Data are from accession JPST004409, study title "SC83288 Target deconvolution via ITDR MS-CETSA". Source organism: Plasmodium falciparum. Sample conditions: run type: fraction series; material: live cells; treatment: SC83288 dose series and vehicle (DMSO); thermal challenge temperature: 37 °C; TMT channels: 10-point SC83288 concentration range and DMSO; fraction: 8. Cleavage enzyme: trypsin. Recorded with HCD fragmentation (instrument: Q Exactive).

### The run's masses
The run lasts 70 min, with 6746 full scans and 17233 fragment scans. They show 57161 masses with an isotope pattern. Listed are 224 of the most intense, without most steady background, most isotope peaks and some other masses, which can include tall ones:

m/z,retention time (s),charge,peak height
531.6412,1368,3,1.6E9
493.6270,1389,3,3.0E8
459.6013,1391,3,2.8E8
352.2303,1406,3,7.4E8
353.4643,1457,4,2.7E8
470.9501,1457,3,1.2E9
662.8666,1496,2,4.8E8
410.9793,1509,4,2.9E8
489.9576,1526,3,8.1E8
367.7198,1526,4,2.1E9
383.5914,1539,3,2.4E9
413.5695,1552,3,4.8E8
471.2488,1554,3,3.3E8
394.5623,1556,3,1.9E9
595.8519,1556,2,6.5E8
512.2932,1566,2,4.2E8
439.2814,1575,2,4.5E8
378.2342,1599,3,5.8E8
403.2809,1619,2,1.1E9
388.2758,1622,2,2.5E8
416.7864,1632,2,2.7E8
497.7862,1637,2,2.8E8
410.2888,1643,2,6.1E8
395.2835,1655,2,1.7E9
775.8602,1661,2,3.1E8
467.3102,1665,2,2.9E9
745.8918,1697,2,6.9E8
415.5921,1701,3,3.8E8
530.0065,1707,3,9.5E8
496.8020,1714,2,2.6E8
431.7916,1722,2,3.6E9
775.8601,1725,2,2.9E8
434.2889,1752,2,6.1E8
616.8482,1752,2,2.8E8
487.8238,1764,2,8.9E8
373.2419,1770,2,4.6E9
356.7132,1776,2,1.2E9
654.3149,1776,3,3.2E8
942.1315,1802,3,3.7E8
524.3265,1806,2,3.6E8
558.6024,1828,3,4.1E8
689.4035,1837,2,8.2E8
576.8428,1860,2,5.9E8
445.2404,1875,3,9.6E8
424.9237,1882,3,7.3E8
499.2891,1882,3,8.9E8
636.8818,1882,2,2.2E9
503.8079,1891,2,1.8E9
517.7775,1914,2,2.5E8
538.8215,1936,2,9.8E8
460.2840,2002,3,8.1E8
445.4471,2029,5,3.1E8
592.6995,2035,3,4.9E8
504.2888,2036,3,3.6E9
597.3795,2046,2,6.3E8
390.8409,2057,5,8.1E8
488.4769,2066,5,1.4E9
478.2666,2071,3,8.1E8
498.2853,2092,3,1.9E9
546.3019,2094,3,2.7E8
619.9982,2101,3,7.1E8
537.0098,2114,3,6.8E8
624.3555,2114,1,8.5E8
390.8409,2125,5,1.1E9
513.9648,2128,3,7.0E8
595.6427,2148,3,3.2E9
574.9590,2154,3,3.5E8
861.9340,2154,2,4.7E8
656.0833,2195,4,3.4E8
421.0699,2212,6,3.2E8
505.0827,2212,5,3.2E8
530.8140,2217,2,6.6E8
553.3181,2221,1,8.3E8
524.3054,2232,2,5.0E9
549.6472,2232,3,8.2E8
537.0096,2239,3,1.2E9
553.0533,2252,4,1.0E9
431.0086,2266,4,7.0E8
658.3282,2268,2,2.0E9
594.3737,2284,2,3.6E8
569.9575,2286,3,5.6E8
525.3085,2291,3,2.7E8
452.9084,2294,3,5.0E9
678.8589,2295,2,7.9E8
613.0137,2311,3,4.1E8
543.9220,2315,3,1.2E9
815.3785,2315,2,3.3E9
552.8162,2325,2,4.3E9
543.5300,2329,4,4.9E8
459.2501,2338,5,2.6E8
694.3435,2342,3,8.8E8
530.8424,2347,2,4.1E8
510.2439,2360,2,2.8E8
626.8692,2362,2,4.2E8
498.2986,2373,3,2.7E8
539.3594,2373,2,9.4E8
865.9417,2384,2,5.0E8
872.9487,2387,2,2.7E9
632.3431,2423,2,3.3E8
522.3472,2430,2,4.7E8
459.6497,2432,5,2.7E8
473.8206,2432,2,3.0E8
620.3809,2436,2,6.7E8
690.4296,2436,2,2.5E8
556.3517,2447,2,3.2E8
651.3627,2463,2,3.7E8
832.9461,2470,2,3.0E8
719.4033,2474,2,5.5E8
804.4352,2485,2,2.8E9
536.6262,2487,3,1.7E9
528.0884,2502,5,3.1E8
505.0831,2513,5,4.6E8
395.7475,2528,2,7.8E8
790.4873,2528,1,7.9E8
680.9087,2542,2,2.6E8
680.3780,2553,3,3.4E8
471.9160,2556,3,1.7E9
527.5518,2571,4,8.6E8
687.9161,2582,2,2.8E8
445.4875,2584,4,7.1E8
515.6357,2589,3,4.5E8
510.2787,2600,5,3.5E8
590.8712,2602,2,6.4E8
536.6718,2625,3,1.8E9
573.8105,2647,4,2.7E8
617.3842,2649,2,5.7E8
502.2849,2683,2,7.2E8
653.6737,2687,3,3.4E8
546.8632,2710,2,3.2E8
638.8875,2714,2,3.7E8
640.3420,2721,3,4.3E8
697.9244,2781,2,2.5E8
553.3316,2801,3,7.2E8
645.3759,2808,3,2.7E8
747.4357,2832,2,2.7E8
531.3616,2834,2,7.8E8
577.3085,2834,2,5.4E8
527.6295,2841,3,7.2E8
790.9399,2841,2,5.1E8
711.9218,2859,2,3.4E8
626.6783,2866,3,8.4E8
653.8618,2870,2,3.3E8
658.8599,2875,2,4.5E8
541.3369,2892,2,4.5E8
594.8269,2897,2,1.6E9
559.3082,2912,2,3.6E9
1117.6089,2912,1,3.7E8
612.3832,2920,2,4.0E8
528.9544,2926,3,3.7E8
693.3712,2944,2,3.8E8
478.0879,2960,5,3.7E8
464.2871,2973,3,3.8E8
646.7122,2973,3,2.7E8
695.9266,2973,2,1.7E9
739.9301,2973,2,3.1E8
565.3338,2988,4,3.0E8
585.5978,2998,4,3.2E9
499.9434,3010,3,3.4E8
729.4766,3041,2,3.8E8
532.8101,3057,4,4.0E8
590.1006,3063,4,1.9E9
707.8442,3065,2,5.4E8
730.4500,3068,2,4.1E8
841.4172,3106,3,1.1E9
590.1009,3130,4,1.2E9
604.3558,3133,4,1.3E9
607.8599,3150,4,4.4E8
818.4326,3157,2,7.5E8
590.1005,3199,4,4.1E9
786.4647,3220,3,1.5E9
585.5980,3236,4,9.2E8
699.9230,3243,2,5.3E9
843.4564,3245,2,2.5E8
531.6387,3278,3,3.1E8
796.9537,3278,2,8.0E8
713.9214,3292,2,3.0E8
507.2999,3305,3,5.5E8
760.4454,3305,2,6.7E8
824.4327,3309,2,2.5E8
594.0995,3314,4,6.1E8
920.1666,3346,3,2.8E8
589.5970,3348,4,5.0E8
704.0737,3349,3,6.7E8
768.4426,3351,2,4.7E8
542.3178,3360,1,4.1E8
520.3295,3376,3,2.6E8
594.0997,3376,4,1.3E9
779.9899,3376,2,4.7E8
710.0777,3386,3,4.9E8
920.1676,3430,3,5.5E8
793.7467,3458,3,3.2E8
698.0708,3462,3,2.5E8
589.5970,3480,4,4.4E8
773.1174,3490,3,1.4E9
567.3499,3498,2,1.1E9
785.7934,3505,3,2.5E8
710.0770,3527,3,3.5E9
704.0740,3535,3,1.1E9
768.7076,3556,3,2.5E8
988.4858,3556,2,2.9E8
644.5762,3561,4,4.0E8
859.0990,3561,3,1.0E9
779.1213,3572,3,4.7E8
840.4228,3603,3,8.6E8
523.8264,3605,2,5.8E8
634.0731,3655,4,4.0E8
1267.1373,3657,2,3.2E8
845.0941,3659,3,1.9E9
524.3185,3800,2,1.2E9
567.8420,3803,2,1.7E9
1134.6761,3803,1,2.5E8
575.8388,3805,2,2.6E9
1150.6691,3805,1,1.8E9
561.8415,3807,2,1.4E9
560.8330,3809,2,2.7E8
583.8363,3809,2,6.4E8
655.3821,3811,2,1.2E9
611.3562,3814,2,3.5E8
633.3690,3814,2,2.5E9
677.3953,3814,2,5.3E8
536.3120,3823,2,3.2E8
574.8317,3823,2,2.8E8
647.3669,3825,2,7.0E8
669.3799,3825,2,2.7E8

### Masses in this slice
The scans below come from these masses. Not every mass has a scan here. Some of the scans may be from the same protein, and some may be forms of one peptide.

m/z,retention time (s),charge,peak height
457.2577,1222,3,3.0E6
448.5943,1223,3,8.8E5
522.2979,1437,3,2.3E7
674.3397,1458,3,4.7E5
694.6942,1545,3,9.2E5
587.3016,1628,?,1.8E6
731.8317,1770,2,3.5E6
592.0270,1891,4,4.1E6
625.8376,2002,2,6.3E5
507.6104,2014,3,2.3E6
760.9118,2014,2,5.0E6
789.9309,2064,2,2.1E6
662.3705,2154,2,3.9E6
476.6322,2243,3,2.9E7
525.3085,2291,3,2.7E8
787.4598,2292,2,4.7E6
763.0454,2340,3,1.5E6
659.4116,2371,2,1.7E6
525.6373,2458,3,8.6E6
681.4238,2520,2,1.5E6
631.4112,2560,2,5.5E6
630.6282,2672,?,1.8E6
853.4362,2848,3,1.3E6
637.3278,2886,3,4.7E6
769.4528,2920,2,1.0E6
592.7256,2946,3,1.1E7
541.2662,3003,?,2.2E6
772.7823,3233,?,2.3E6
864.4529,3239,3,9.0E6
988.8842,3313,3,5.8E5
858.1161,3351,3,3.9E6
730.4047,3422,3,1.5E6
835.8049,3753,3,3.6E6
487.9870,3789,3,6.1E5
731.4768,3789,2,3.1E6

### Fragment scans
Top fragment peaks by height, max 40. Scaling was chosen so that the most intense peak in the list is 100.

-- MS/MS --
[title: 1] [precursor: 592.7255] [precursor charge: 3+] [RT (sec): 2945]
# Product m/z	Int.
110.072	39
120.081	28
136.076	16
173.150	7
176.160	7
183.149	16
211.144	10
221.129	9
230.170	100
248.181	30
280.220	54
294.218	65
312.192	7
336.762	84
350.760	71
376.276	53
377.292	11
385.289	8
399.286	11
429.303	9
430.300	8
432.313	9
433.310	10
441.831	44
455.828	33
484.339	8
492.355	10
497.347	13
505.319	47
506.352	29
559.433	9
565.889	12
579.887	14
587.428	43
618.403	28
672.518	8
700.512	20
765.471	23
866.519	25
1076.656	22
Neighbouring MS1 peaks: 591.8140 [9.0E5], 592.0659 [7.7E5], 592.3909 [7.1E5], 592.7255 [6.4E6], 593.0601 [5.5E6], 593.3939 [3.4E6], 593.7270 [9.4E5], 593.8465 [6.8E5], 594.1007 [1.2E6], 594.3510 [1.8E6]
Peaks accounted for: 376.276 = y1 +K[+229.1629]; 505.319 = y2 +E; 618.403 = y3 +I; 765.471 = y4 +F; 866.519 = y5 +T; 1076.656 = y7 +PI; 587.428 = b1 +[+229.1629]-K[+229.1629]; 294.218 = b1++; 700.512 = b2 +I; 350.760 = b2++; 399.286 = b3++ +P; 455.828 = b4++ +I; 506.352 = b5++ +T; 579.887 = b6++ +F; 497.347 = b5-H2O++; 559.433 = a1; 672.518 = a2; 183.149 = int(IP-CO); 211.144 = int(IP); 312.192 = int(PIT); 120.081 = imm(F); 230.170 = intact tag
Peptide call: [+229.1629]-K[+229.1629]IPITFIEK[+229.1629]
Conf.: 99%
Lower-ranked matches: none in contention
Source protein: Maf-like protein, putative (PF3D7_1313700, Q8IEH6)

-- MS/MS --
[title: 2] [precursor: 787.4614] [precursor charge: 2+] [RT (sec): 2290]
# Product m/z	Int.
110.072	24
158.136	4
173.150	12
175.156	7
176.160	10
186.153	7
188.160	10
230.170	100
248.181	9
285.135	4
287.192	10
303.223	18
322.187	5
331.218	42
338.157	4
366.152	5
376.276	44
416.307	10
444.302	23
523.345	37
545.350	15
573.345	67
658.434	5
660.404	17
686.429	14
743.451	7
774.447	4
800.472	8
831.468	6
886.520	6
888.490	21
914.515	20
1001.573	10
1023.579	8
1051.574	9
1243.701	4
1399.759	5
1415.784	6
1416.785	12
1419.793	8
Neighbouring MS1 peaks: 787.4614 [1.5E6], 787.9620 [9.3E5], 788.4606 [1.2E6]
Peaks accounted for: 376.276 = y1 +K[+229.1629]; 523.345 = y2 +F; 660.404 = y3 +H; 774.447 = y4 +N; 831.468 = y5 +G; 888.490 = y6 +G; 1001.573 = y7 +I; 1243.701 = y9 +LE; 331.218 = b1 +[+229.1629]-T; 444.302 = b2 +L; 573.345 = b3 +E; 686.429 = b4 +I; 743.451 = b5 +G; 800.472 = b6 +G; 914.515 = b7 +N; 1051.574 = b8 +H; 303.223 = a1; 416.307 = a2; 545.350 = a3; 658.434 = a4; 886.520 = a7; 1023.579 = a8; 285.135 = int(HF); 366.152 = int(GGNH); 110.072 = imm(H); 230.170 = intact tag
Peptide call: [+229.1629]-TLEIGGNHFK[+229.1629]
Conf.: 99%
Lower-ranked matches: none in contention
Source protein: Acidic leucine-rich nuclear phosphoprotein 32-related protein (PF14_0257, Q8ILI6)

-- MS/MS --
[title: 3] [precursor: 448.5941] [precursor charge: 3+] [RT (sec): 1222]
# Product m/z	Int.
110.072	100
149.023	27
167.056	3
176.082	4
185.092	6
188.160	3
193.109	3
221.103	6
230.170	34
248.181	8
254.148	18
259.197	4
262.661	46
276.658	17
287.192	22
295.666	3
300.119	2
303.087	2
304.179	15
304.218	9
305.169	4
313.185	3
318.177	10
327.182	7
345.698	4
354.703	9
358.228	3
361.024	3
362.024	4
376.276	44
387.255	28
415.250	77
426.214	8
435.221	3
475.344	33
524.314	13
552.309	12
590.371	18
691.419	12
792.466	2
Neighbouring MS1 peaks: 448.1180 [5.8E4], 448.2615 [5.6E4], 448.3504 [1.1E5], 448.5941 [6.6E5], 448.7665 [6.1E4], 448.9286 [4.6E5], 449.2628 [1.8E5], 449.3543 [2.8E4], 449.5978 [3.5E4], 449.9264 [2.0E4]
Peaks accounted for: 376.276 = y1 +K[+229.1629]; 475.344 = y2 +V; 590.371 = y3 +D; 691.419 = y4 +T; 792.466 = y5 +T; 287.192 = b1 +[+229.1629]-G; 415.250 = b2 +Q; 552.309 = b3 +H; 276.658 = b3++; 327.182 = b4++ +T; 435.221 = b6++ +TD; 318.177 = b4-H2O++; 426.214 = b6-H2O++; 259.197 = a1; 387.255 = a2; 524.314 = a3; 110.072 = imm(H); 230.170 = intact tag
Peptide call: [+229.1629]-GQHTTDVK[+229.1629]
Conf.: 99%
Lower-ranked matches: none in contention
Source protein: Uncharacterized protein (PF3D7_1036900, A0A143ZYL5)

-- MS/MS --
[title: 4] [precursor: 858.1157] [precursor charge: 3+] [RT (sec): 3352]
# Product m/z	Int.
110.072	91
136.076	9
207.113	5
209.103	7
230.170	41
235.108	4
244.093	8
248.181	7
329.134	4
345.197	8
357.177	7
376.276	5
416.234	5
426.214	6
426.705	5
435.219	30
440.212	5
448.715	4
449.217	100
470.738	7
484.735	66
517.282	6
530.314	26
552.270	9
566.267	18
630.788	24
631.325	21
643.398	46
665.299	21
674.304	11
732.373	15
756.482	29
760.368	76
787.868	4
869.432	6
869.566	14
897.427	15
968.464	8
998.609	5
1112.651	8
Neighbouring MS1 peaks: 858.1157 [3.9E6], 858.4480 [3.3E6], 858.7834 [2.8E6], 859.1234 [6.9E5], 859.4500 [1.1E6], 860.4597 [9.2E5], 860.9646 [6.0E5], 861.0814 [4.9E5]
Peaks accounted for: 376.276 = y1 +K[+229.1629]; 530.314 = y3 +D[-18.0106]G; 643.398 = y4 +L; 756.482 = y5 +I; 869.566 = y6 +L; 998.609 = y7 +E; 1112.651 = y8 +N; 345.197 = b1 +[+229.1629]-D; 416.234 = b2 +A; 517.282 = b3 +T; 631.325 = b4 +N; 760.368 = b5 +E; 897.427 = b6 +H; 449.217 = b6++; 968.464 = b7 +A; 484.735 = b7++; 566.267 = b8++ +Y; 630.788 = b9++ +E; 674.304 = b10++ +S; 787.868 = b12++ +LN; 440.212 = b6-H2O++; 665.299 = b10-H2O++; 732.373 = a5; 869.432 = a6; 207.113 = int(AY-CO); 209.103 = int(HA); 235.108 = int(AY); 244.093 = int(NE); 357.177 = int(LNE); 110.072 = imm(H); 136.076 = imm(Y); 230.170 = intact tag
Peptide call: [+229.1629]-DATNEHAYESLNELILD[-18.0106]GK[+229.1629]
Conf.: 90%
Lower-ranked matches: none in contention
Source protein: Acidic leucine-rich nuclear phosphoprotein 32-related protein (PF14_0257, Q8ILI6)

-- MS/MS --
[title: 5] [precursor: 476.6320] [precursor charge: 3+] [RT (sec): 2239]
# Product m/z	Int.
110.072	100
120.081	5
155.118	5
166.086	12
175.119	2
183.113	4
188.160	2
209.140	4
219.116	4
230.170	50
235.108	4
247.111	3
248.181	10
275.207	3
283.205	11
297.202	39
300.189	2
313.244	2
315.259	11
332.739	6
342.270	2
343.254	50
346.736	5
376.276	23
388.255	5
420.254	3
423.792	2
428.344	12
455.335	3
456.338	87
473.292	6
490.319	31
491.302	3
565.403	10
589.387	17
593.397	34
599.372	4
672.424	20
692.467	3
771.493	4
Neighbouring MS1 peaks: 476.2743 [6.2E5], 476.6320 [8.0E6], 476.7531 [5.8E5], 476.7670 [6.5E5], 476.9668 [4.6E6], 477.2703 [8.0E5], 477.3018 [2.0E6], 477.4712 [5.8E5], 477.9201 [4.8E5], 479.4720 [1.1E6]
Peaks accounted for: 376.276 = y1 +K[+229.1629]; 490.319 = y2 +N; 589.387 = y3 +V; 343.254 = b1 +[+229.1629]-L; 456.338 = b2 +I; 593.397 = b3 +H; 297.202 = b3++; 692.467 = b4 +V; 346.736 = b4++; 420.254 = b5++ +M[+15.9949]; 473.292 = y2-NH3; 672.424 = y4-CH4SO; 771.493 = y5-CH4SO; 315.259 = a1; 428.344 = a2; 565.403 = a3; 219.116 = int(VM[+15.9949]-CO); 247.111 = int(VM[+15.9949]); 110.072 = imm(H); 230.170 = intact tag
Peptide call: [+229.1629]-LIHVM[+15.9949]VNK[+229.1629]
Conf.: 99%
Lower-ranked matches: none in contention
Source protein: Large ribosomal subunit protein uL22 (PF3D7_1351400, Q8IDI5)

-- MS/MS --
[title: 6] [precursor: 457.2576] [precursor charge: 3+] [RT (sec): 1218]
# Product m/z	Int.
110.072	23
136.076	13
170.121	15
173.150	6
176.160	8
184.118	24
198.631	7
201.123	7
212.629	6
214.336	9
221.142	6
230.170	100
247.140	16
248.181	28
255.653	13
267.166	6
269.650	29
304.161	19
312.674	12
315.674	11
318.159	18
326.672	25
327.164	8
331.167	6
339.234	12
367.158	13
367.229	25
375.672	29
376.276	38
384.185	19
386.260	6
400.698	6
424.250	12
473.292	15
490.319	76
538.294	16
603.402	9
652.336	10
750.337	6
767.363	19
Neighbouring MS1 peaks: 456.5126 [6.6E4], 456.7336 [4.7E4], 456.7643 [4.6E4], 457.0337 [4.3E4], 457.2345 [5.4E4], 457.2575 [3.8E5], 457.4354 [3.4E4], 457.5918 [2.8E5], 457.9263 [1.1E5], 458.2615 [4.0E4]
Peaks accounted for: 376.276 = y1 +K[+229.1629]; 490.319 = y2 +N; 603.402 = y3 +I; 367.229 = b1 +[+229.1629]-H; 184.118 = b1++; 424.250 = b2 +G; 212.629 = b2++; 538.294 = b3 +N; 269.650 = b3++; 652.336 = b4 +N; 326.672 = b4++; 767.363 = b5 +D; 384.185 = b5++; 473.292 = y2-NH3; 318.159 = b4-NH3++; 750.337 = b5-NH3; 375.672 = b5-NH3++; 339.234 = a1; 110.072 = imm(H); 230.170 = intact tag
Peptide call: [+229.1629]-HGNNDINK[+229.1629]
Conf.: 99%
Lower-ranked matches: none in contention
Source protein: Erythrocyte membrane-associated antigen (PF3D7_0703500, Q8IC35)

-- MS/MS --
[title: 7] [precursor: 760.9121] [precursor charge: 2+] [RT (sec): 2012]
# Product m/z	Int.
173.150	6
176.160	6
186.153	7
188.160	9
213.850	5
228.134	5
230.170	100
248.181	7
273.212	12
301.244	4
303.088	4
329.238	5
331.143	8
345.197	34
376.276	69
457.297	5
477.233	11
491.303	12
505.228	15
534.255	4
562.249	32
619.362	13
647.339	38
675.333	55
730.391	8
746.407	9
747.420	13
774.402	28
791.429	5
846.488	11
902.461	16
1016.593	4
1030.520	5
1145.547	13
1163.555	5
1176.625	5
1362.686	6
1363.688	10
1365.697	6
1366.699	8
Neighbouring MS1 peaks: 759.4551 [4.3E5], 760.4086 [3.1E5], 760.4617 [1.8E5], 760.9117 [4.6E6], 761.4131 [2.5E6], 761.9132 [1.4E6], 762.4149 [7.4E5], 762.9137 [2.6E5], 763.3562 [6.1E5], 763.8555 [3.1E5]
Peaks accounted for: 376.276 = y1 +K[+229.1629]; 491.303 = y2 +D; 619.362 = y3 +Q; 747.420 = y4 +Q; 846.488 = y5 +V; 1016.593 = y7 +GL; 1176.625 = y8 +C[+57.0215]; 345.197 = b1 +[+229.1629]-D; 505.228 = b2 +C[+57.0215]; 562.249 = b3 +G; 675.333 = b4 +L; 774.402 = b5 +V; 902.461 = b6 +Q; 1030.520 = b7 +Q; 1145.547 = b8 +D; 730.391 = y4-NH3; 477.233 = a2; 534.255 = a3; 647.339 = a4; 746.407 = a5; 228.134 = int(VQ); 331.143 = int(C[+57.0215]GL); 230.170 = intact tag
Peptide call: [+229.1629]-DC[+57.0215]GLVQQDK[+229.1629]
Conf.: 99%
Lower-ranked matches: none in contention
Source protein: DNA mismatch repair enzyme (MutS, Q86G84)

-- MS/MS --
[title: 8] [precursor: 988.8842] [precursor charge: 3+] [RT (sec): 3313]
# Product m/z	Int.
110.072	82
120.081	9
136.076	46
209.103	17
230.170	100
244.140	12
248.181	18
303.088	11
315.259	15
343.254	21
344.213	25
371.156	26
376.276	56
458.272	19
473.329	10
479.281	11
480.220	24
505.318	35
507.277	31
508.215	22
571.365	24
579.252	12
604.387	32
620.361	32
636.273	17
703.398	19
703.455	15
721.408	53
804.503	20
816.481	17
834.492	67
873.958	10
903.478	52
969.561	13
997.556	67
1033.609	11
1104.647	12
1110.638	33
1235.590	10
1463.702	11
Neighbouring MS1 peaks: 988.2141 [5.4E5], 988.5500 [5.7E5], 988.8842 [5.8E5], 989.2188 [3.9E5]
Peaks accounted for: 376.276 = y1 +K[+229.1629]; 505.318 = y2 +E; 604.387 = y3 +V; 703.455 = y4 +V; 804.503 = y5 +T; 1033.609 = y7 +TQ; 1104.647 = y8 +A; 344.213 = b1 +[+229.1629]-N; 507.277 = b2 +Y; 620.361 = b3 +L; 721.408 = b4 +T; 834.492 = b5 +L; 997.556 = b6 +Y; 1110.638 = b7 +I; 458.272 = y6-NH3++; 703.398 = b4-H2O; 816.481 = b5-H2O; 479.281 = a2; 969.561 = a6; 209.103 = int(HA); 371.156 = int(PGTD); 508.215 = int(PGTDH); 579.252 = int(PGTDHA); 110.072 = imm(H); 136.076 = imm(Y); 230.170 = intact tag
Peptide call: [+229.1629]-NYLTLYIPGTDHAGIATQTVVEK[+229.1629] with an M+2 precursor
Conf.: 99%
Lower-ranked matches: none in contention
Source protein: valine--tRNA ligase (PF3D7_1461900, Q8IKL5)

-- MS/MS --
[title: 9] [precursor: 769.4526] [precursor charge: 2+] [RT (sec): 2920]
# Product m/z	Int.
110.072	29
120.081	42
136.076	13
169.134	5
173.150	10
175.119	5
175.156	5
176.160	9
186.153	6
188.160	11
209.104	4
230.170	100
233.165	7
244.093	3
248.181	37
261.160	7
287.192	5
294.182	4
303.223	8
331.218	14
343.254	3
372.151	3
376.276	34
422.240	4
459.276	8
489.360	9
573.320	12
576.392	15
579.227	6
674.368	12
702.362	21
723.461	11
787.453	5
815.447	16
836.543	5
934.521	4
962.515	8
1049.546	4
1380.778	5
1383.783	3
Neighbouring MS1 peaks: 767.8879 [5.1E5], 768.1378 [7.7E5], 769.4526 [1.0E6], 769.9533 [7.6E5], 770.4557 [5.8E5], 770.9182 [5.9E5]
Peaks accounted for: 376.276 = y1 +K[+229.1629]; 489.360 = y2 +L; 576.392 = y3 +S; 723.461 = y4 +F; 836.543 = y5 +L; 331.218 = b1 +[+229.1629]-T; 459.276 = b2 +Q; 573.320 = b3 +N; 702.362 = b4 +E; 815.447 = b5 +L; 962.515 = b6 +F; 1049.546 = b7 +S; 303.223 = a1; 674.368 = a4; 787.453 = a5; 934.521 = a6; 233.165 = int(LF-CO); 244.093 = int(NE); 261.160 = int(LF); 372.151 = int(QNE); 120.081 = imm(F); 230.170 = intact tag
Peptide call: [+229.1629]-TQNELFSLK[+229.1629]
Conf.: 99%
Lower-ranked matches: none in contention
Source protein: Translation-enhancing factor (PF3D7_0202400, O96127)

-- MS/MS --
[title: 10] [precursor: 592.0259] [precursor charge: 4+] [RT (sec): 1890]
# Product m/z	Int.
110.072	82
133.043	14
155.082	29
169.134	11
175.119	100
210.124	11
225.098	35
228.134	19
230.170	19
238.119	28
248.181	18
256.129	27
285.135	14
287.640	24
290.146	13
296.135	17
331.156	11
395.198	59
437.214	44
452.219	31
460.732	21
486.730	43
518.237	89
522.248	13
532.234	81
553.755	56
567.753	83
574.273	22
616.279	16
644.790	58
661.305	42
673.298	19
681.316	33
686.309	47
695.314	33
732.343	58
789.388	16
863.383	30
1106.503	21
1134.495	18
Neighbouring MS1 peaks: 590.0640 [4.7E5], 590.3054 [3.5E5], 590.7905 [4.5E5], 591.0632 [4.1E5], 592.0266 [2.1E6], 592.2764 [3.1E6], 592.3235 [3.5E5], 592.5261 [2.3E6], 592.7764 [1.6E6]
Peaks accounted for: 175.119 = y1 +R; 290.146 = y2 +D; 437.214 = y3 +F; 574.273 = y4 +H; 287.640 = y4++; 661.305 = y5 +S; 331.156 = y5++; 732.343 = y6 +A; 863.383 = y7 +M; 789.388 = b4; 395.198 = b4++; 452.219 = b5++ +N; 532.234 = b6++ +C[+57.0215]; 1134.495 = b7 +A; 567.753 = b7++; 616.279 = b8++ +P; 644.790 = b9++ +G; 695.314 = b10++ +T; 686.309 = b10-H2O++; 1106.503 = a7; 155.082 = int(PG); 225.098 = int(SH); 238.119 = int(PGT-H2O); 256.129 = int(PGT); 285.135 = int(HF); 296.135 = int(ASH); 110.072 = imm(H); 133.043 = imm(C(cam)); 230.170 = intact tag
Peptide call: [+229.1629]-RQC[+57.0215]DNC[+57.0215]APGTLMASHFDR
Conf.: 99%
Lower-ranked matches: none in contention
Source protein: Ribosomal protein S27a, putative (PF3D7_1402500, Q8IM64)

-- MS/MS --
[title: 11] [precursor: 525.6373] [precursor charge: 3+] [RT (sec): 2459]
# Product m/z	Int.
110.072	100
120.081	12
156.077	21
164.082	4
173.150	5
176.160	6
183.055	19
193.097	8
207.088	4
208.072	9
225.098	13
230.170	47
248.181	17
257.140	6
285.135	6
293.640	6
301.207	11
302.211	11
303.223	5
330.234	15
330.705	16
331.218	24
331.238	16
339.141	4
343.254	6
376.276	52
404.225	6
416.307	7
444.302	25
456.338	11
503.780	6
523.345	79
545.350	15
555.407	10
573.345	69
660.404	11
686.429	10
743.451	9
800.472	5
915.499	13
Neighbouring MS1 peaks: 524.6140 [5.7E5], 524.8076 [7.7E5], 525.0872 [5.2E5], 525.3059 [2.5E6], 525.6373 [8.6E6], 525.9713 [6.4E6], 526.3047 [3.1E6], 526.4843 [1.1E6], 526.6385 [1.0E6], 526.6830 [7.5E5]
Relative to scan 2, this peptide measures about 0.98 Da heavier. Shared peaks include scan 2's b2, b3, b4, b5, b6, y1, y2 and y3. Shifted by that mass: that scan's b7 to 915.499.
Peaks accounted for: 376.276 = y1 +K[+229.1629]; 523.345 = y2 +F; 660.404 = y3 +H; 330.705 = y3++; 331.218 = b1 +[+229.1629]-T; 444.302 = b2 +L; 573.345 = b3 +E; 686.429 = b4 +I; 743.451 = b5 +G; 800.472 = b6 +G; 915.499 = b7 +N[+0.9840]; 303.223 = a1; 416.307 = a2; 545.350 = a3; 257.140 = int(HF-CO); 285.135 = int(HF); 110.072 = imm(H); 120.081 = imm(F); 230.170 = intact tag
Peptide call: [+229.1629]-TLEIGGN[+0.9840]HFK[+229.1629]
Conf.: 99%
Lower-ranked matches: none in contention
Source protein: Acidic leucine-rich nuclear phosphoprotein 32-related protein (PF14_0257, Q8ILI6)

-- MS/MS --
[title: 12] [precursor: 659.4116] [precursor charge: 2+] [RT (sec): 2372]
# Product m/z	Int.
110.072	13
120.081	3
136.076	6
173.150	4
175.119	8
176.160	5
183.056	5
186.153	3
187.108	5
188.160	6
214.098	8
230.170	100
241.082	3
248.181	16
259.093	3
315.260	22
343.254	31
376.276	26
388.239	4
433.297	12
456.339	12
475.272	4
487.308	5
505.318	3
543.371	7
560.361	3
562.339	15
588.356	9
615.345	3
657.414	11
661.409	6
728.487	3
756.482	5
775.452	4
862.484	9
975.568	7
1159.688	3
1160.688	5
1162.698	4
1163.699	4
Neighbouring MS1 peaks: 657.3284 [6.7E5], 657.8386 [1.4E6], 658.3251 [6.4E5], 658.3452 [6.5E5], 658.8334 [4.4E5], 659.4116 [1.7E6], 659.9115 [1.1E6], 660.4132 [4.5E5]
Peaks accounted for: 376.276 = y1 +K[+229.1629]; 505.318 = y2 +E; 562.339 = y3 +G; 661.409 = y4 +V; 775.452 = y5 +N; 862.484 = y6 +S; 975.568 = y7 +I; 343.254 = b1 +[+229.1629]-I; 456.339 = b2 +I; 543.371 = b3 +S; 657.414 = b4 +N; 756.482 = b5 +V; 487.308 = y2-H2O; 315.260 = a1; 728.487 = a5; 230.170 = intact tag
Peptide call: [+229.1629]-IISNVGEK[+229.1629]
Conf.: 99%
Lower-ranked matches: none in contention
Source protein: Ubiquitin carboxyl-terminal hydrolase, putative (PF3D7_0726500, Q8IBJ1)

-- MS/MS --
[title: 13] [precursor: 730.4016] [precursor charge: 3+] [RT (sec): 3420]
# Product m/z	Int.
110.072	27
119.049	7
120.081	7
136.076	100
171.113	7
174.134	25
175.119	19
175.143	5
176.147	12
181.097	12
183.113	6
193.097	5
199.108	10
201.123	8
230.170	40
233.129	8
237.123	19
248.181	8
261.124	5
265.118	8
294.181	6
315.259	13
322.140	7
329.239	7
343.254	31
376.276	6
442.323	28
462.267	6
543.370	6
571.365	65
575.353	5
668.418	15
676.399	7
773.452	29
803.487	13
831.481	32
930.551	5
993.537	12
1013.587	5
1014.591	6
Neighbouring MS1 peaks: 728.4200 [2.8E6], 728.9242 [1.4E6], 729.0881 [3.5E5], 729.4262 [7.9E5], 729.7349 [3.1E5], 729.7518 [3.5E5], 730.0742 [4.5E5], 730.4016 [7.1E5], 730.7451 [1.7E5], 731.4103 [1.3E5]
Peaks accounted for: 175.119 = y1 +R; 462.267 = y4 +STV; 575.353 = y5 +L; 676.399 = y6 +T; 773.452 = y7 +P; 993.537 = y9 +GY; 343.254 = b1 +[+229.1629]-I; 442.323 = b2 +V; 571.365 = b3 +E; 668.418 = b4 +P; 831.481 = b5 +Y; 930.551 = b6 +V; 1013.587 = b7-H2O; 315.259 = a1; 543.370 = a3; 803.487 = a5; 171.113 = int(PT-CO); 181.097 = int(PT-H2O); 183.113 = int(VT-H2O); 199.108 = int(PT); 201.123 = int(VT); 233.129 = int(PY-CO); 237.123 = int(TY-CO); 261.124 = int(PY); 265.118 = int(TY); 322.140 = int(TYG); 136.076 = imm(Y); 230.170 = intact tag; 1014.591 = b7-H2O isotope
Peptide call: [+229.1629]-IVEPYVTYGYPTLSTVR with an M+2 precursor
Conf.: 99%
Lower-ranked matches: none in contention
Source protein: 60S ribosomal protein L7, putative (PF3D7_0307200, O97250)

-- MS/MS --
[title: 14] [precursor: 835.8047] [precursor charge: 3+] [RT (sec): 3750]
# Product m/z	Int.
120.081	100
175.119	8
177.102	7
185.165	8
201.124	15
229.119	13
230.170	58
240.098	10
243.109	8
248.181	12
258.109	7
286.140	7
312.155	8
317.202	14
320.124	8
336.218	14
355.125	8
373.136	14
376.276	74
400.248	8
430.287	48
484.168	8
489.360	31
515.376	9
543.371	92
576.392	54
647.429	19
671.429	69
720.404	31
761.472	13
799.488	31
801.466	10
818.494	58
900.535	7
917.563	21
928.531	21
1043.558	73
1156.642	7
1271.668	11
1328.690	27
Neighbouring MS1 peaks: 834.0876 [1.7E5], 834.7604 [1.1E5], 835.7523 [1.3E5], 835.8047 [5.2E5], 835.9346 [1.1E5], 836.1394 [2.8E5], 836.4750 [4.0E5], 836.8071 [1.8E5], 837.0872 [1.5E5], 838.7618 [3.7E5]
Peaks accounted for: 376.276 = y1 +K[+229.1629]; 489.360 = y2 +L; 576.392 = y3 +S; 647.429 = y4 +A; 761.472 = y5 +N; 818.494 = y6 +G; 917.563 = y7 +V; 317.202 = b1 +[+229.1629]-S; 430.287 = b2 +L; 543.371 = b3 +I; 671.429 = b4 +Q; 799.488 = b5 +Q; 928.531 = b6 +E; 1043.558 = b7 +D; 1156.642 = b8 +I; 1271.668 = b9 +D; 1328.690 = b10 +G; 801.466 = y6-NH3; 900.535 = y7-NH3; 515.376 = a3; 201.124 = int(SL); 229.119 = int(DI); 240.098 = int(QE-H2O); 243.109 = int(GNA); 258.109 = int(QE); 286.140 = int(IDG); 320.124 = int(DGF); 355.125 = int(QED-H2O); 373.136 = int(QED); 120.081 = imm(F); 230.170 = intact tag
Peptide call: [+229.1629]-SLIQQEDIDGFLVGNASLK[+229.1629]
Conf.: 99%
Lower-ranked matches: none in contention
Source protein: Triosephosphate isomerase (TPI, Q07412)

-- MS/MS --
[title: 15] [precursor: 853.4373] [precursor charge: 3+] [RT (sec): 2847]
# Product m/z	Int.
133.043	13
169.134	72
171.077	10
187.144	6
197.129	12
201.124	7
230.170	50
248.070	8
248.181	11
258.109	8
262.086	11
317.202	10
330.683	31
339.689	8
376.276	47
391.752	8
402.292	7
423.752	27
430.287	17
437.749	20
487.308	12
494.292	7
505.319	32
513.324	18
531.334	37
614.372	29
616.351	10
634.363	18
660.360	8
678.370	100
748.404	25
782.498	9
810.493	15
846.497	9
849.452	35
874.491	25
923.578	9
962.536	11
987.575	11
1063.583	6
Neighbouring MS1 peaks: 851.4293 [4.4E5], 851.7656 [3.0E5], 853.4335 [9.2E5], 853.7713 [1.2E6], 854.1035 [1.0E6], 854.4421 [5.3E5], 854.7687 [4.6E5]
Peaks accounted for: 376.276 = y1 +K[+229.1629]; 505.319 = y2 +E; 634.363 = y3 +E; 748.404 = y4 +N; 849.452 = y5 +T; 962.536 = y6 +L; 1063.583 = y7 +T; 317.202 = b1 +[+229.1629]-S; 430.287 = b2 +I; 531.334 = b3 +T; 678.370 = b4 +M[+15.9949]; 874.491 = b6 +PV; 987.575 = b7 +L; 487.308 = y2-H2O; 616.351 = y3-H2O; 513.324 = b3-H2O; 614.372 = b4-CH4SO; 660.360 = b4-H2O; 810.493 = b6-CH4SO; 923.578 = b7-CH4SO; 402.292 = a2; 846.497 = a6; 169.134 = int(PV-CO); 197.129 = int(PV); 201.124 = int(LS); 248.070 = int(SC[+57.0215]); 262.086 = int(C[+57.0215]T); 133.043 = imm(C(cam)); 230.170 = intact tag
Peptide call: [+229.1629]-SITM[+15.9949]PVLSC[+57.0215]TC[+57.0215]TLTNEEK[+229.1629]
Conf.: 99%
Lower-ranked matches: none in contention
Source protein: Erythrocyte membrane-associated antigen (PF3D7_0703500, Q8IC35)

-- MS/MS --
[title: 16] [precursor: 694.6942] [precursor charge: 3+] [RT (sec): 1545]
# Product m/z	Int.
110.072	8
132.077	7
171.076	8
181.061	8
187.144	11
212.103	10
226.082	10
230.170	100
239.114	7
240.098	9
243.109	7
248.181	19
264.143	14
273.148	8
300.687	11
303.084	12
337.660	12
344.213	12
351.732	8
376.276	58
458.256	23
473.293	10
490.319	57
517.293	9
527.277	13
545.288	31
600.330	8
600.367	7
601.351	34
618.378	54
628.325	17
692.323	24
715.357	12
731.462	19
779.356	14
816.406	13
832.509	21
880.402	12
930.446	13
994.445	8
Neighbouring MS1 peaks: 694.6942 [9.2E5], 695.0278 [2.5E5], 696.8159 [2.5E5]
Peaks accounted for: 376.276 = y1 +K[+229.1629]; 490.319 = y2 +N; 618.378 = y3 +Q; 731.462 = y4 +I; 832.509 = y5 +T; 344.213 = b1 +[+229.1629]-N; 458.256 = b2 +N; 545.288 = b3 +S; 692.323 = b4 +M[+15.9949]; 779.356 = b5 +S; 880.402 = b6 +T; 994.445 = b7 +N; 473.293 = y2-NH3; 600.367 = y3-H2O; 601.351 = y3-NH3; 527.277 = b3-H2O; 628.325 = b4-CH4SO; 715.357 = b5-CH4SO; 816.406 = b6-CH4SO; 930.446 = b7-CH4SO; 517.293 = a3; 243.109 = int(NQ); 230.170 = intact tag
Peptide call: [+229.1629]-NNSM[+15.9949]STNQQTIQNK[+229.1629]
Conf.: 99%
Lower-ranked matches: none in contention
Source protein: Uncharacterized protein (PF3D7_1036900, A0A143ZYL5)

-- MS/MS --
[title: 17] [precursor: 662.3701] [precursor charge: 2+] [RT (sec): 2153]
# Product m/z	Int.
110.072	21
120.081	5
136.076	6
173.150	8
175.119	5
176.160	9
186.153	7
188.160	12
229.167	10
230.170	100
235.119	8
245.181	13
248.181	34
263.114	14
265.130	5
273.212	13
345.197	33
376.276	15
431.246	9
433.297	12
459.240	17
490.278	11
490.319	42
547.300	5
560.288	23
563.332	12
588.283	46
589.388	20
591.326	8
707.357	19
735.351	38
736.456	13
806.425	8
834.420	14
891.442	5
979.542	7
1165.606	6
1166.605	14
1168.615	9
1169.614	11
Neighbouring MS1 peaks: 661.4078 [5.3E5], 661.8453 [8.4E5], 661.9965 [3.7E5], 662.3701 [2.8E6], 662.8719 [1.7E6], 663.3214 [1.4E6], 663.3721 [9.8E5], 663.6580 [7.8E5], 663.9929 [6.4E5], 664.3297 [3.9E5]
Peaks accounted for: 376.276 = y1 +K[+229.1629]; 433.297 = y2 +G; 490.319 = y3 +G; 589.388 = y4 +V; 736.456 = y5 +F; 979.542 = y7 +NE; 490.278 = y7++; 345.197 = b1 +[+229.1629]-D; 459.240 = b2 +N; 588.283 = b3 +E; 735.351 = b4 +F; 834.420 = b5 +V; 891.442 = b6 +G; 431.246 = a2; 560.288 = a3; 707.357 = a4; 806.425 = a5; 120.081 = imm(F); 230.170 = intact tag
Peptide call: [+229.1629]-DNEFVGGK[+229.1629]
Conf.: 99%
Lower-ranked matches: none in contention
Source protein: Protein FAM32A (PF3D7_1233100, Q8I591)

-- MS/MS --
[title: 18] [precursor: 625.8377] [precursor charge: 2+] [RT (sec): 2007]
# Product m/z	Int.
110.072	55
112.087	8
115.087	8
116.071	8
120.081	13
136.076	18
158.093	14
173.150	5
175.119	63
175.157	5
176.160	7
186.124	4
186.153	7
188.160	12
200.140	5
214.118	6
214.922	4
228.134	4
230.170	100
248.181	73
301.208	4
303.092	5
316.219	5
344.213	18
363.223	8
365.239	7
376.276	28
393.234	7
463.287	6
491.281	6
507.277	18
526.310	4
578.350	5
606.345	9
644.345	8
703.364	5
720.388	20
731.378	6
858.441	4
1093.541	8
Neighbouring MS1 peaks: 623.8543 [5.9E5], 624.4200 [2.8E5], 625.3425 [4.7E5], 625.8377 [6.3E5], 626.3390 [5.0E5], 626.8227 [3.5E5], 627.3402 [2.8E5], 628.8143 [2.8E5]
Peaks accounted for: 175.119 = y1 +R; 858.441 = y7; 393.234 = b1 +[+229.1629]-Y; 507.277 = b2 +N; 606.345 = b3 +V; 720.388 = b4 +N; 158.093 = y1-NH3; 703.364 = b4-NH3; 365.239 = a1; 578.350 = a3; 112.087 = imm(R-NH3); 136.076 = imm(Y); 230.170 = intact tag
Peptide call: [+229.1629]-YNVNIQDR
Conf.: 80%
Lower-ranked matches: none in contention
Source protein: Translation-enhancing factor (PF3D7_0202400, O96127), if the peptide is right

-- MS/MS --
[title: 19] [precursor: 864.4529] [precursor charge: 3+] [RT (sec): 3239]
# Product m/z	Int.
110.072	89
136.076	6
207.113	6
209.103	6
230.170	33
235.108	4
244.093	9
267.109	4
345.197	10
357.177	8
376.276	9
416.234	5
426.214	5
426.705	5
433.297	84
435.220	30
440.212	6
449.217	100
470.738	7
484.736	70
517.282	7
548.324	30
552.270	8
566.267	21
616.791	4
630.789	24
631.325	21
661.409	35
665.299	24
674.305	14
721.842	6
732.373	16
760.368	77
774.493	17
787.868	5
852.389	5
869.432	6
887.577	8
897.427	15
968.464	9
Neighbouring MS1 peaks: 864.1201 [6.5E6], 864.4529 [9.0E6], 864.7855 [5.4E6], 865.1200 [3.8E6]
Peaks accounted for: 376.276 = y1 +K[+229.1629]; 433.297 = y2 +G; 548.324 = y3 +D; 661.409 = y4 +L; 774.493 = y5 +I; 887.577 = y6 +L; 345.197 = b1 +[+229.1629]-D; 416.234 = b2 +A; 517.282 = b3 +T; 631.325 = b4 +N; 760.368 = b5 +E; 897.427 = b6 +H; 449.217 = b6++; 968.464 = b7 +A; 484.736 = b7++; 566.267 = b8++ +Y; 630.789 = b9++ +E; 674.305 = b10++ +S; 787.868 = b12++ +LN; 852.389 = b13++ +E; 440.212 = b6-H2O++; 665.299 = b10-H2O++; 721.842 = b11-H2O++; 732.373 = a5; 869.432 = a6; 207.113 = int(AY-CO); 209.103 = int(HA); 235.108 = int(AY); 244.093 = int(NE); 267.109 = int(EH); 357.177 = int(LNE); 110.072 = imm(H); 136.076 = imm(Y); 230.170 = intact tag
Peptide call: [+229.1629]-DATNEHAYESLNELILDGK[+229.1629] with an M+1 precursor
Conf.: 99%
Lower-ranked matches: none in contention
Source protein: Acidic leucine-rich nuclear phosphoprotein 32-related protein (PF14_0257, Q8ILI6)

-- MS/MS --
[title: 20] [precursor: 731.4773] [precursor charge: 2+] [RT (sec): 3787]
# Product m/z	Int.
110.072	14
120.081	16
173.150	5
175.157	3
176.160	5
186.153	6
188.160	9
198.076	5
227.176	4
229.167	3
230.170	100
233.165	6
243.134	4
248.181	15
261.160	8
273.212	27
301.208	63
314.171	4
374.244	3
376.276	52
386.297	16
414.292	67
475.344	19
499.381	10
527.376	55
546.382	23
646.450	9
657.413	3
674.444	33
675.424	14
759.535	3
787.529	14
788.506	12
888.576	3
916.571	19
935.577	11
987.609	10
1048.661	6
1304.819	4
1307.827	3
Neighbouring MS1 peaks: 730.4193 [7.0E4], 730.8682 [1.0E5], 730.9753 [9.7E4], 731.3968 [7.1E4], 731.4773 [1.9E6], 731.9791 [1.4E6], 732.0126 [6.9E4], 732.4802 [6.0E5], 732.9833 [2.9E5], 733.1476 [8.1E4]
Peaks accounted for: 376.276 = y1 +K[+229.1629]; 475.344 = y2 +V; 546.382 = y3 +A; 675.424 = y4 +E; 788.506 = y5 +L; 935.577 = y6 +F; 1048.661 = y7 +L; 301.208 = b1 +[+229.1629]-A; 414.292 = b2 +L; 527.376 = b3 +L; 674.444 = b4 +F; 787.529 = b5 +L; 916.571 = b6 +E; 987.609 = b7 +A; 657.413 = y4-H2O; 273.212 = a1; 386.297 = a2; 499.381 = a3; 646.450 = a4; 759.535 = a5; 888.576 = a6; 227.176 = int(LL); 233.165 = int(LF-CO); 243.134 = int(LE); 261.160 = int(LF); 314.171 = int(LEA); 374.244 = int(LLF); 120.081 = imm(F); 230.170 = intact tag
Peptide call: [+229.1629]-ALLFLEAVK[+229.1629]
Conf.: 99%
Lower-ranked matches: none in contention
Source protein: Erythrocyte membrane-associated antigen (PF3D7_0703500, Q8IC35)

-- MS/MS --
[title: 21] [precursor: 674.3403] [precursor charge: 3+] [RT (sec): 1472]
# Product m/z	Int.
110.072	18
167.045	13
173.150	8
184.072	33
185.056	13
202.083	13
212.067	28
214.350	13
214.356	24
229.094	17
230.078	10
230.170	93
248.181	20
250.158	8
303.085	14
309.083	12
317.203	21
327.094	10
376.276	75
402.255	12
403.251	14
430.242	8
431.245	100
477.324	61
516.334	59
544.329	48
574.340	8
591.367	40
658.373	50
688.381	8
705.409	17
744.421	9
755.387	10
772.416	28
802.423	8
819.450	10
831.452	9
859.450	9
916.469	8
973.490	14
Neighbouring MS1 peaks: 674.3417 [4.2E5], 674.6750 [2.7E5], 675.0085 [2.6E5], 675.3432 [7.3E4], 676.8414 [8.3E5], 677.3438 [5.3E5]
Peaks accounted for: 376.276 = y1 +K[+229.1629]; 477.324 = y2 +T; 591.367 = y3 +N; 705.409 = y4 +N; 819.450 = y5 +N; 317.203 = b1 +[+229.1629]-S; 431.245 = b2 +N; 544.329 = b3 +I; 658.373 = b4 +N; 772.416 = b5 +N; 859.450 = b6 +S; 973.490 = b7 +N; 574.340 = y3-NH3; 688.381 = y4-NH3; 802.423 = y5-NH3; 916.469 = y6-NH3; 755.387 = b5-NH3; 403.251 = a2; 516.334 = a3; 744.421 = a5; 831.452 = a6; 184.072 = int(NS-H2O); 202.083 = int(NS); 229.094 = int(NN); 230.078 = int(NN[+0.9840]); 230.170 = intact tag
Peptide call: [+229.1629]-SNINNSNN[+0.9840]NNNNTK[+229.1629]
Conf.: 55%
Lower-ranked matches: [+229.1629]-SNINNSNNN[+0.9840]NNNTK[+229.1629] (25%); [+229.1629]-SNINNSN[+0.9840]NNNNNTK[+229.1629] (5%)
Source protein: Uncharacterized protein (PF3D7_1036900, A0A143ZYL5)

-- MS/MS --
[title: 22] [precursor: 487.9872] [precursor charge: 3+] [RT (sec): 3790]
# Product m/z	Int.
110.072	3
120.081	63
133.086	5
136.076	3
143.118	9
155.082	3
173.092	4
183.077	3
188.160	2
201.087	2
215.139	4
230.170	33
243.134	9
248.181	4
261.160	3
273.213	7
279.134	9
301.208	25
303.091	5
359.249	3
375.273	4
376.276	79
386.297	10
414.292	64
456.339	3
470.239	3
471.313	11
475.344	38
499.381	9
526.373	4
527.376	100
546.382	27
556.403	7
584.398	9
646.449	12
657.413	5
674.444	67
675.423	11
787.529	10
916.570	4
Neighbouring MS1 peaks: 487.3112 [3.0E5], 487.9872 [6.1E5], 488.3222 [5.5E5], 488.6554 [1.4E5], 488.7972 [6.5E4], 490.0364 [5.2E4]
Same neutral mass as scan 20, in a different charge state and at about the same time. The peaks in common include that scan's b3, b4, b5, b6, y1, y2, y3 and y4.
Peaks accounted for: 376.276 = y1 +K[+229.1629]; 475.344 = y2 +V; 546.382 = y3 +A; 675.423 = y4 +E; 301.208 = b1 +[+229.1629]-A; 414.292 = b2 +L; 527.376 = b3 +L; 674.444 = b4 +F; 787.529 = b5 +L; 916.570 = b6 +E; 359.249 = y1-NH3; 657.413 = y4-H2O; 273.213 = a1; 386.297 = a2; 499.381 = a3; 646.449 = a4; 173.092 = int(EA-CO); 183.077 = int(EA-H2O); 201.087 = int(EA); 215.139 = int(LE-CO); 243.134 = int(LE); 261.160 = int(LF); 120.081 = imm(F); 230.170 = intact tag
Peptide call: [+229.1629]-ALLFLEAVK[+229.1629]
Conf.: 99%
Lower-ranked matches: none in contention
Source protein: Erythrocyte membrane-associated antigen (PF3D7_0703500, Q8IC35)

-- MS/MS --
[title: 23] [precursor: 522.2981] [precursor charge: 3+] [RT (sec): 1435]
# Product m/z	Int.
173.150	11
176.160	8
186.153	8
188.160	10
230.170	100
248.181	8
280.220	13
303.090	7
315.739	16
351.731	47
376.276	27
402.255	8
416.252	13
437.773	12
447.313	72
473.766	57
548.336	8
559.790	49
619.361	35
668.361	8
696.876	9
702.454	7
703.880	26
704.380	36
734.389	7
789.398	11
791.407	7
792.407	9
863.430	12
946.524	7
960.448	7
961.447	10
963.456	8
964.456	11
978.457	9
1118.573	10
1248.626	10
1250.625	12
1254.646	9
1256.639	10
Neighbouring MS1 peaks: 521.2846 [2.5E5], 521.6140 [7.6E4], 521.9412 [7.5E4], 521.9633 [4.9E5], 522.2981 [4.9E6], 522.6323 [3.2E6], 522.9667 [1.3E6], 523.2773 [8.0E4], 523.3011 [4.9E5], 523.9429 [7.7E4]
Peaks accounted for: 376.276 = y1 +K[+229.1629]; 447.313 = y2 +A; 619.361 = y4 +GD; 734.389 = y5 +D; 863.430 = y6 +E; 978.457 = y7 +D; 702.454 = b2 +[+229.1629]-K[+229.1629]D; 351.731 = b2++; 416.252 = b3++ +E; 946.524 = b4 +D; 473.766 = b4++; 1118.573 = b6 +GD; 559.790 = b6++; 960.448 = y7-H2O; 230.170 = intact tag
Peptide call: [+229.1629]-K[+229.1629]DEDGDAK[+229.1629]
Conf.: 99%
Lower-ranked matches: none in contention
Source protein: KS1 protein (PF3D7_1441100, Q8IL59)

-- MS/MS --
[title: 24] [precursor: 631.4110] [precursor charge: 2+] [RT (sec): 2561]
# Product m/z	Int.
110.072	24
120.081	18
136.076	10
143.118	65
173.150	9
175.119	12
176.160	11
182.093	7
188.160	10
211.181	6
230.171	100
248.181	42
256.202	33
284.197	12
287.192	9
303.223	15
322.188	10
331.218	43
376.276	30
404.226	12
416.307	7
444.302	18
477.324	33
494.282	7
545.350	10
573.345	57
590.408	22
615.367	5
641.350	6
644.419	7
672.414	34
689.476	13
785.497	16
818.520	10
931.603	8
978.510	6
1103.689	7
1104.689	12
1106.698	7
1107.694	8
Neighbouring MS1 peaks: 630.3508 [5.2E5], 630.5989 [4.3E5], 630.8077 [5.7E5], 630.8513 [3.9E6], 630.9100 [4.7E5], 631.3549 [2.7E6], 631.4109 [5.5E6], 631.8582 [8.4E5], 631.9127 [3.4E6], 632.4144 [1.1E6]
Peaks accounted for: 376.276 = y1 +K[+229.1629]; 477.324 = y2 +T; 590.408 = y3 +I; 689.476 = y4 +V; 818.520 = y5 +E; 931.603 = y6 +I; 331.218 = b1 +[+229.1629]-T; 444.302 = b2 +I; 573.345 = b3 +E; 672.414 = b4 +V; 785.497 = b5 +I; 303.223 = a1; 416.307 = a2; 545.350 = a3; 644.419 = a4; 230.171 = intact tag
Peptide call: [+229.1629]-TIEVITK[+229.1629]
Conf.: 99%
Lower-ranked matches: none in contention
Source protein: Triosephosphate isomerase (TPI, Q07412)

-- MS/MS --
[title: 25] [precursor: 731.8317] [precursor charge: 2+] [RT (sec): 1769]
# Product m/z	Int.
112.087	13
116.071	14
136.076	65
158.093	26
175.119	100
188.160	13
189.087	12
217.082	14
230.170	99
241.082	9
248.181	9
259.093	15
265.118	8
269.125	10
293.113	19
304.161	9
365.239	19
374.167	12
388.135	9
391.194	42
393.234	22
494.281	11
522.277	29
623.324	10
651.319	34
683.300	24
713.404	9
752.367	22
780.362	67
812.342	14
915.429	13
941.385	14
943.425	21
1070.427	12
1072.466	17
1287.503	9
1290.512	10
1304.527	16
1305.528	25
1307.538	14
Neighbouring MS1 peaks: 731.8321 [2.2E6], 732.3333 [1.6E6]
Peaks accounted for: 175.119 = y1 +R; 304.161 = y2 +E; 391.194 = y3 +S; 683.300 = y5 +YE; 812.342 = y6 +E; 941.385 = y7 +E; 1070.427 = y8 +E; 393.234 = b1 +[+229.1629]-Y; 522.277 = b2 +E; 651.319 = b3 +E; 780.362 = b4 +E; 943.425 = b5 +Y; 1072.466 = b6 +E; 158.093 = y1-NH3; 374.167 = y3-NH3; 365.239 = a1; 494.281 = a2; 623.324 = a3; 752.367 = a4; 915.429 = a5; 189.087 = int(ES-CO); 217.082 = int(ES); 241.082 = int(EE-H2O); 259.093 = int(EE); 265.118 = int(EY-CO); 293.113 = int(EY); 388.135 = int(EEE); 112.087 = imm(R-NH3); 136.076 = imm(Y); 230.170 = intact tag
Peptide call: [+229.1629]-YEEEYESER
Conf.: 99%
Lower-ranked matches: none in contention
Source protein: 60S ribosomal protein L7, putative (PF3D7_0307200, O97250)

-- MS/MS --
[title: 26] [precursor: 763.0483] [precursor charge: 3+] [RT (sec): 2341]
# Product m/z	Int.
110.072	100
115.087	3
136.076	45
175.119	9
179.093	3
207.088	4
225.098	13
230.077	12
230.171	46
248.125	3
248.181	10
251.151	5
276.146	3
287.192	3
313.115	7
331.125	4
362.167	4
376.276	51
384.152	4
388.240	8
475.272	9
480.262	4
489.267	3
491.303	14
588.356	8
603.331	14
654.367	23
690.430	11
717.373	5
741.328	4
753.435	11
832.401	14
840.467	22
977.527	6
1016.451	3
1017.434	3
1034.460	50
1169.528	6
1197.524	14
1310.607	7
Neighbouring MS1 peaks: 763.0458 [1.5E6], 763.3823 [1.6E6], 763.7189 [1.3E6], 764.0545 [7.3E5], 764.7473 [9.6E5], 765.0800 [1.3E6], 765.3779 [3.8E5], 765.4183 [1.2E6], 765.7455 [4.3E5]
Peaks accounted for: 376.276 = y1 +K[+229.1629]; 491.303 = y2 +D; 654.367 = y3 +Y; 753.435 = y4 +V; 840.467 = y5 +S; 977.527 = y6 +H; 489.267 = y6++; 287.192 = b1 +[+229.1629]-G; 388.240 = b2 +T; 475.272 = b3 +S; 603.331 = b4 +Q; 717.373 = b5 +N; 832.401 = b6 +D; 1034.460 = b8 +SD; 1197.524 = b9 +Y; 1310.607 = b10 +L; 480.262 = y6-H2O++; 1016.451 = b8-H2O; 1017.434 = b8-NH3; 1169.528 = a9; 207.088 = int(HS-H2O); 225.098 = int(HS); 230.077 = int(ND); 251.151 = int(LH); 110.072 = imm(H); 136.076 = imm(Y); 230.171 = intact tag
Peptide call: [+229.1629]-GTSQNDSDYLHSVYDK[+229.1629]
Conf.: 99%
Lower-ranked matches: none in contention
Source protein: Merozoite surface protein C-terminal domain-containing protein (C5HEP0)

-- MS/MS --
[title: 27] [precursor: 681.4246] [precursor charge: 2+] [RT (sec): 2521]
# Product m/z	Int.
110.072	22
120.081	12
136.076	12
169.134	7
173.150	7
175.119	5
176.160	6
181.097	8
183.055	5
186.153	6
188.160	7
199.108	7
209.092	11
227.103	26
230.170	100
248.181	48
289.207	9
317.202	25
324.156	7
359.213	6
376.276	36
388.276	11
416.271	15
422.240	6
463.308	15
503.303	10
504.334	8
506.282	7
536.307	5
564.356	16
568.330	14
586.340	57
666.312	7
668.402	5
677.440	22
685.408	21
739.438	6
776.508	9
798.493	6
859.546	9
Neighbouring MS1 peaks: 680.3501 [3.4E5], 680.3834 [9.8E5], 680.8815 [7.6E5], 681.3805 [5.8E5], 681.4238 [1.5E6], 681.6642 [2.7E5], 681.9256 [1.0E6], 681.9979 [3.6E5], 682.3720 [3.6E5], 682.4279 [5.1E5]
Peaks accounted for: no assignments
Peptide call: no peptide assigned

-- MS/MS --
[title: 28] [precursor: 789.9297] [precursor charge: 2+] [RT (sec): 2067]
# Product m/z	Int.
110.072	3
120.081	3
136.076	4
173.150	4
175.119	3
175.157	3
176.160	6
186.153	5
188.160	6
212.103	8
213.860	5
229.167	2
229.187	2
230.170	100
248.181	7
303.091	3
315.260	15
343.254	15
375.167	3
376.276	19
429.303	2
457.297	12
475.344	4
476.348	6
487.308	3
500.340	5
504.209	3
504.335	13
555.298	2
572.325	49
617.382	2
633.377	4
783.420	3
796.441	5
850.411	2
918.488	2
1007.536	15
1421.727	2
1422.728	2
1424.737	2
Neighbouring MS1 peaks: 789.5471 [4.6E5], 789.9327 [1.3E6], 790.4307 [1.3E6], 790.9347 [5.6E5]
Peaks accounted for: 376.276 = y1 +K[+229.1629]; 504.335 = y2 +Q; 633.377 = y3 +E; 796.441 = y4 +Y; 1007.536 = y6 +PN; 343.254 = b1 +[+229.1629]-I; 457.297 = b2 +N; 572.325 = b3 +D; 783.420 = b5 +PN; 487.308 = y2-NH3; 555.298 = b3-NH3; 315.260 = a1; 429.303 = a2; 212.103 = int(PN); 375.167 = int(PNY); 504.209 = int(PNYE); 136.076 = imm(Y); 230.170 = intact tag
Peptide call: [+229.1629]-INDPNYEQK[+229.1629]
Conf.: 98%
Lower-ranked matches: none in contention
Source protein: valine--tRNA ligase (PF3D7_1461900, Q8IKL5)

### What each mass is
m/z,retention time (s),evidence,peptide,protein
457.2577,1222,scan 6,[+229.1629]-HGNNDINK[+229.1629],Erythrocyte membrane-associated antigen (Q8IC35)
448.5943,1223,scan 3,[+229.1629]-GQHTTDVK[+229.1629],Uncharacterized protein (A0A143ZYL5)
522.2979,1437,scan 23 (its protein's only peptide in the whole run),[+229.1629]-K[+229.1629]DEDGDAK[+229.1629],KS1 protein (Q8IL59) (rests on one peptide)
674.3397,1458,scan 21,[+229.1629]-SNINNSNN[+0.9840]NNNNTK[+229.1629] (uncertain),Uncharacterized protein (A0A143ZYL5)
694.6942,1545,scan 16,[+229.1629]-NNSM[+15.9949]STNQQTIQNK[+229.1629],Uncharacterized protein (A0A143ZYL5)
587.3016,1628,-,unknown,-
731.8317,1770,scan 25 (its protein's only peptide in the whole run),[+229.1629]-YEEEYESER,"60S ribosomal protein L7, putative (O97250) (rests on one peptide)"
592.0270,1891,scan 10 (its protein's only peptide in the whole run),[+229.1629]-RQC[+57.0215]DNC[+57.0215]APGTLMASHFDR,"Ribosomal protein S27a, putative (Q8IM64) (rests on one peptide)"
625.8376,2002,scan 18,[+229.1629]-YNVNIQDR (uncertain),"Translation-enhancing factor (O96127), if the peptide is right"
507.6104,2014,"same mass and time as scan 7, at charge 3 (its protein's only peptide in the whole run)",[+229.1629]-DC[+57.0215]GLVQQDK[+229.1629],MutS (rests on one peptide)
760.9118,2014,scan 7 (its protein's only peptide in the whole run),[+229.1629]-DC[+57.0215]GLVQQDK[+229.1629],MutS (rests on one peptide)
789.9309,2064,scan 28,[+229.1629]-INDPNYEQK[+229.1629],valine--tRNA ligase (Q8IKL5)
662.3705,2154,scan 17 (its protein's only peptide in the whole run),[+229.1629]-DNEFVGGK[+229.1629],Protein FAM32A (Q8I591) (rests on one peptide)
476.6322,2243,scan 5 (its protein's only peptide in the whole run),[+229.1629]-LIHVM[+15.9949]VNK[+229.1629],Large ribosomal subunit protein uL22 (Q8IDI5) (rests on one peptide)
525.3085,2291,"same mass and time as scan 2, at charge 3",[+229.1629]-TLEIGGNHFK[+229.1629],PF14_0257
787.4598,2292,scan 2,[+229.1629]-TLEIGGNHFK[+229.1629],PF14_0257
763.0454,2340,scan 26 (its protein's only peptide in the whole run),[+229.1629]-GTSQNDSDYLHSVYDK[+229.1629],Merozoite surface protein C-terminal domain-containing protein (C5HEP0) (rests on one peptide)
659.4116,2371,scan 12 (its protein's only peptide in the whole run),[+229.1629]-IISNVGEK[+229.1629],"Ubiquitin carboxyl-terminal hydrolase, putative (Q8IBJ1) (rests on one peptide)"
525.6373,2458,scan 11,[+229.1629]-TLEIGGN[+0.9840]HFK[+229.1629],PF14_0257
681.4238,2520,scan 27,unknown,-
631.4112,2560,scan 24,[+229.1629]-TIEVITK[+229.1629],TPI
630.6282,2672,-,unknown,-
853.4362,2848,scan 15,[+229.1629]-SITM[+15.9949]PVLSC[+57.0215]TC[+57.0215]TLTNEEK[+229.1629],Erythrocyte membrane-associated antigen (Q8IC35)
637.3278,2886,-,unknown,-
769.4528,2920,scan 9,[+229.1629]-TQNELFSLK[+229.1629],Translation-enhancing factor (O96127)
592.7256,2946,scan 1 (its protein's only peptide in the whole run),[+229.1629]-K[+229.1629]IPITFIEK[+229.1629],"Maf-like protein, putative (Q8IEH6) (rests on one peptide)"
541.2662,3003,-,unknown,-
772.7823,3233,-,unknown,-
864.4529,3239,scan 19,[+229.1629]-DATNEHAYESLNELILDGK[+229.1629] with an M+1 precursor,PF14_0257
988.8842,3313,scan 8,[+229.1629]-NYLTLYIPGTDHAGIATQTVVEK[+229.1629] with an M+2 precursor,valine--tRNA ligase (Q8IKL5)
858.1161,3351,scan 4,[+229.1629]-DATNEHAYESLNELILD[-18.0106]GK[+229.1629],PF14_0257
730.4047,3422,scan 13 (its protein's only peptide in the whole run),[+229.1629]-IVEPYVTYGYPTLSTVR with an M+2 precursor,"60S ribosomal protein L7, putative (O97250) (rests on one peptide)"
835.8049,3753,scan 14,[+229.1629]-SLIQQEDIDGFLVGNASLK[+229.1629],TPI
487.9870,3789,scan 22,[+229.1629]-ALLFLEAVK[+229.1629],Erythrocyte membrane-associated antigen (Q8IC35)
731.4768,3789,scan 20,[+229.1629]-ALLFLEAVK[+229.1629],Erythrocyte membrane-associated antigen (Q8IC35)

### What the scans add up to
- Scans 2, 4, 11 and 19: 2 peptides of Acidic leucine-rich nuclear phosphoprotein 32-related protein (PF14_0257, Q8ILI6). These scans cover residues 22-40 and 109-118 of its 281 residues.
- Scans 3, 16 and 21: 3 peptides of Uncharacterized protein (PF3D7_1036900, A0A143ZYL5). These scans cover residues 146-159, 729-736 and 1452-1465 of its 1681 residues.
- Scans 6, 15, 20 and 22: 3 peptides of Erythrocyte membrane-associated antigen (PF3D7_0703500, Q8IC35). These scans cover residues 585-592, 1568-1585 and 1906-1914 of its 2299 residues.
- Scans 8 and 28: 2 peptides of valine--tRNA ligase (PF3D7_1461900, Q8IKL5). These scans cover residues 118-140 and 1045-1053 of its 1090 residues.
- Scans 13 and 25: 2 peptides of 60S ribosomal protein L7, putative (PF3D7_0307200, O97250). These scans cover residues 60-68 and 138-154 of its 257 residues.
- Scans 14 and 24: 2 peptides of Triosephosphate isomerase (TPI, Q07412). These scans cover residues 139-145 and 219-237 of its 248 residues.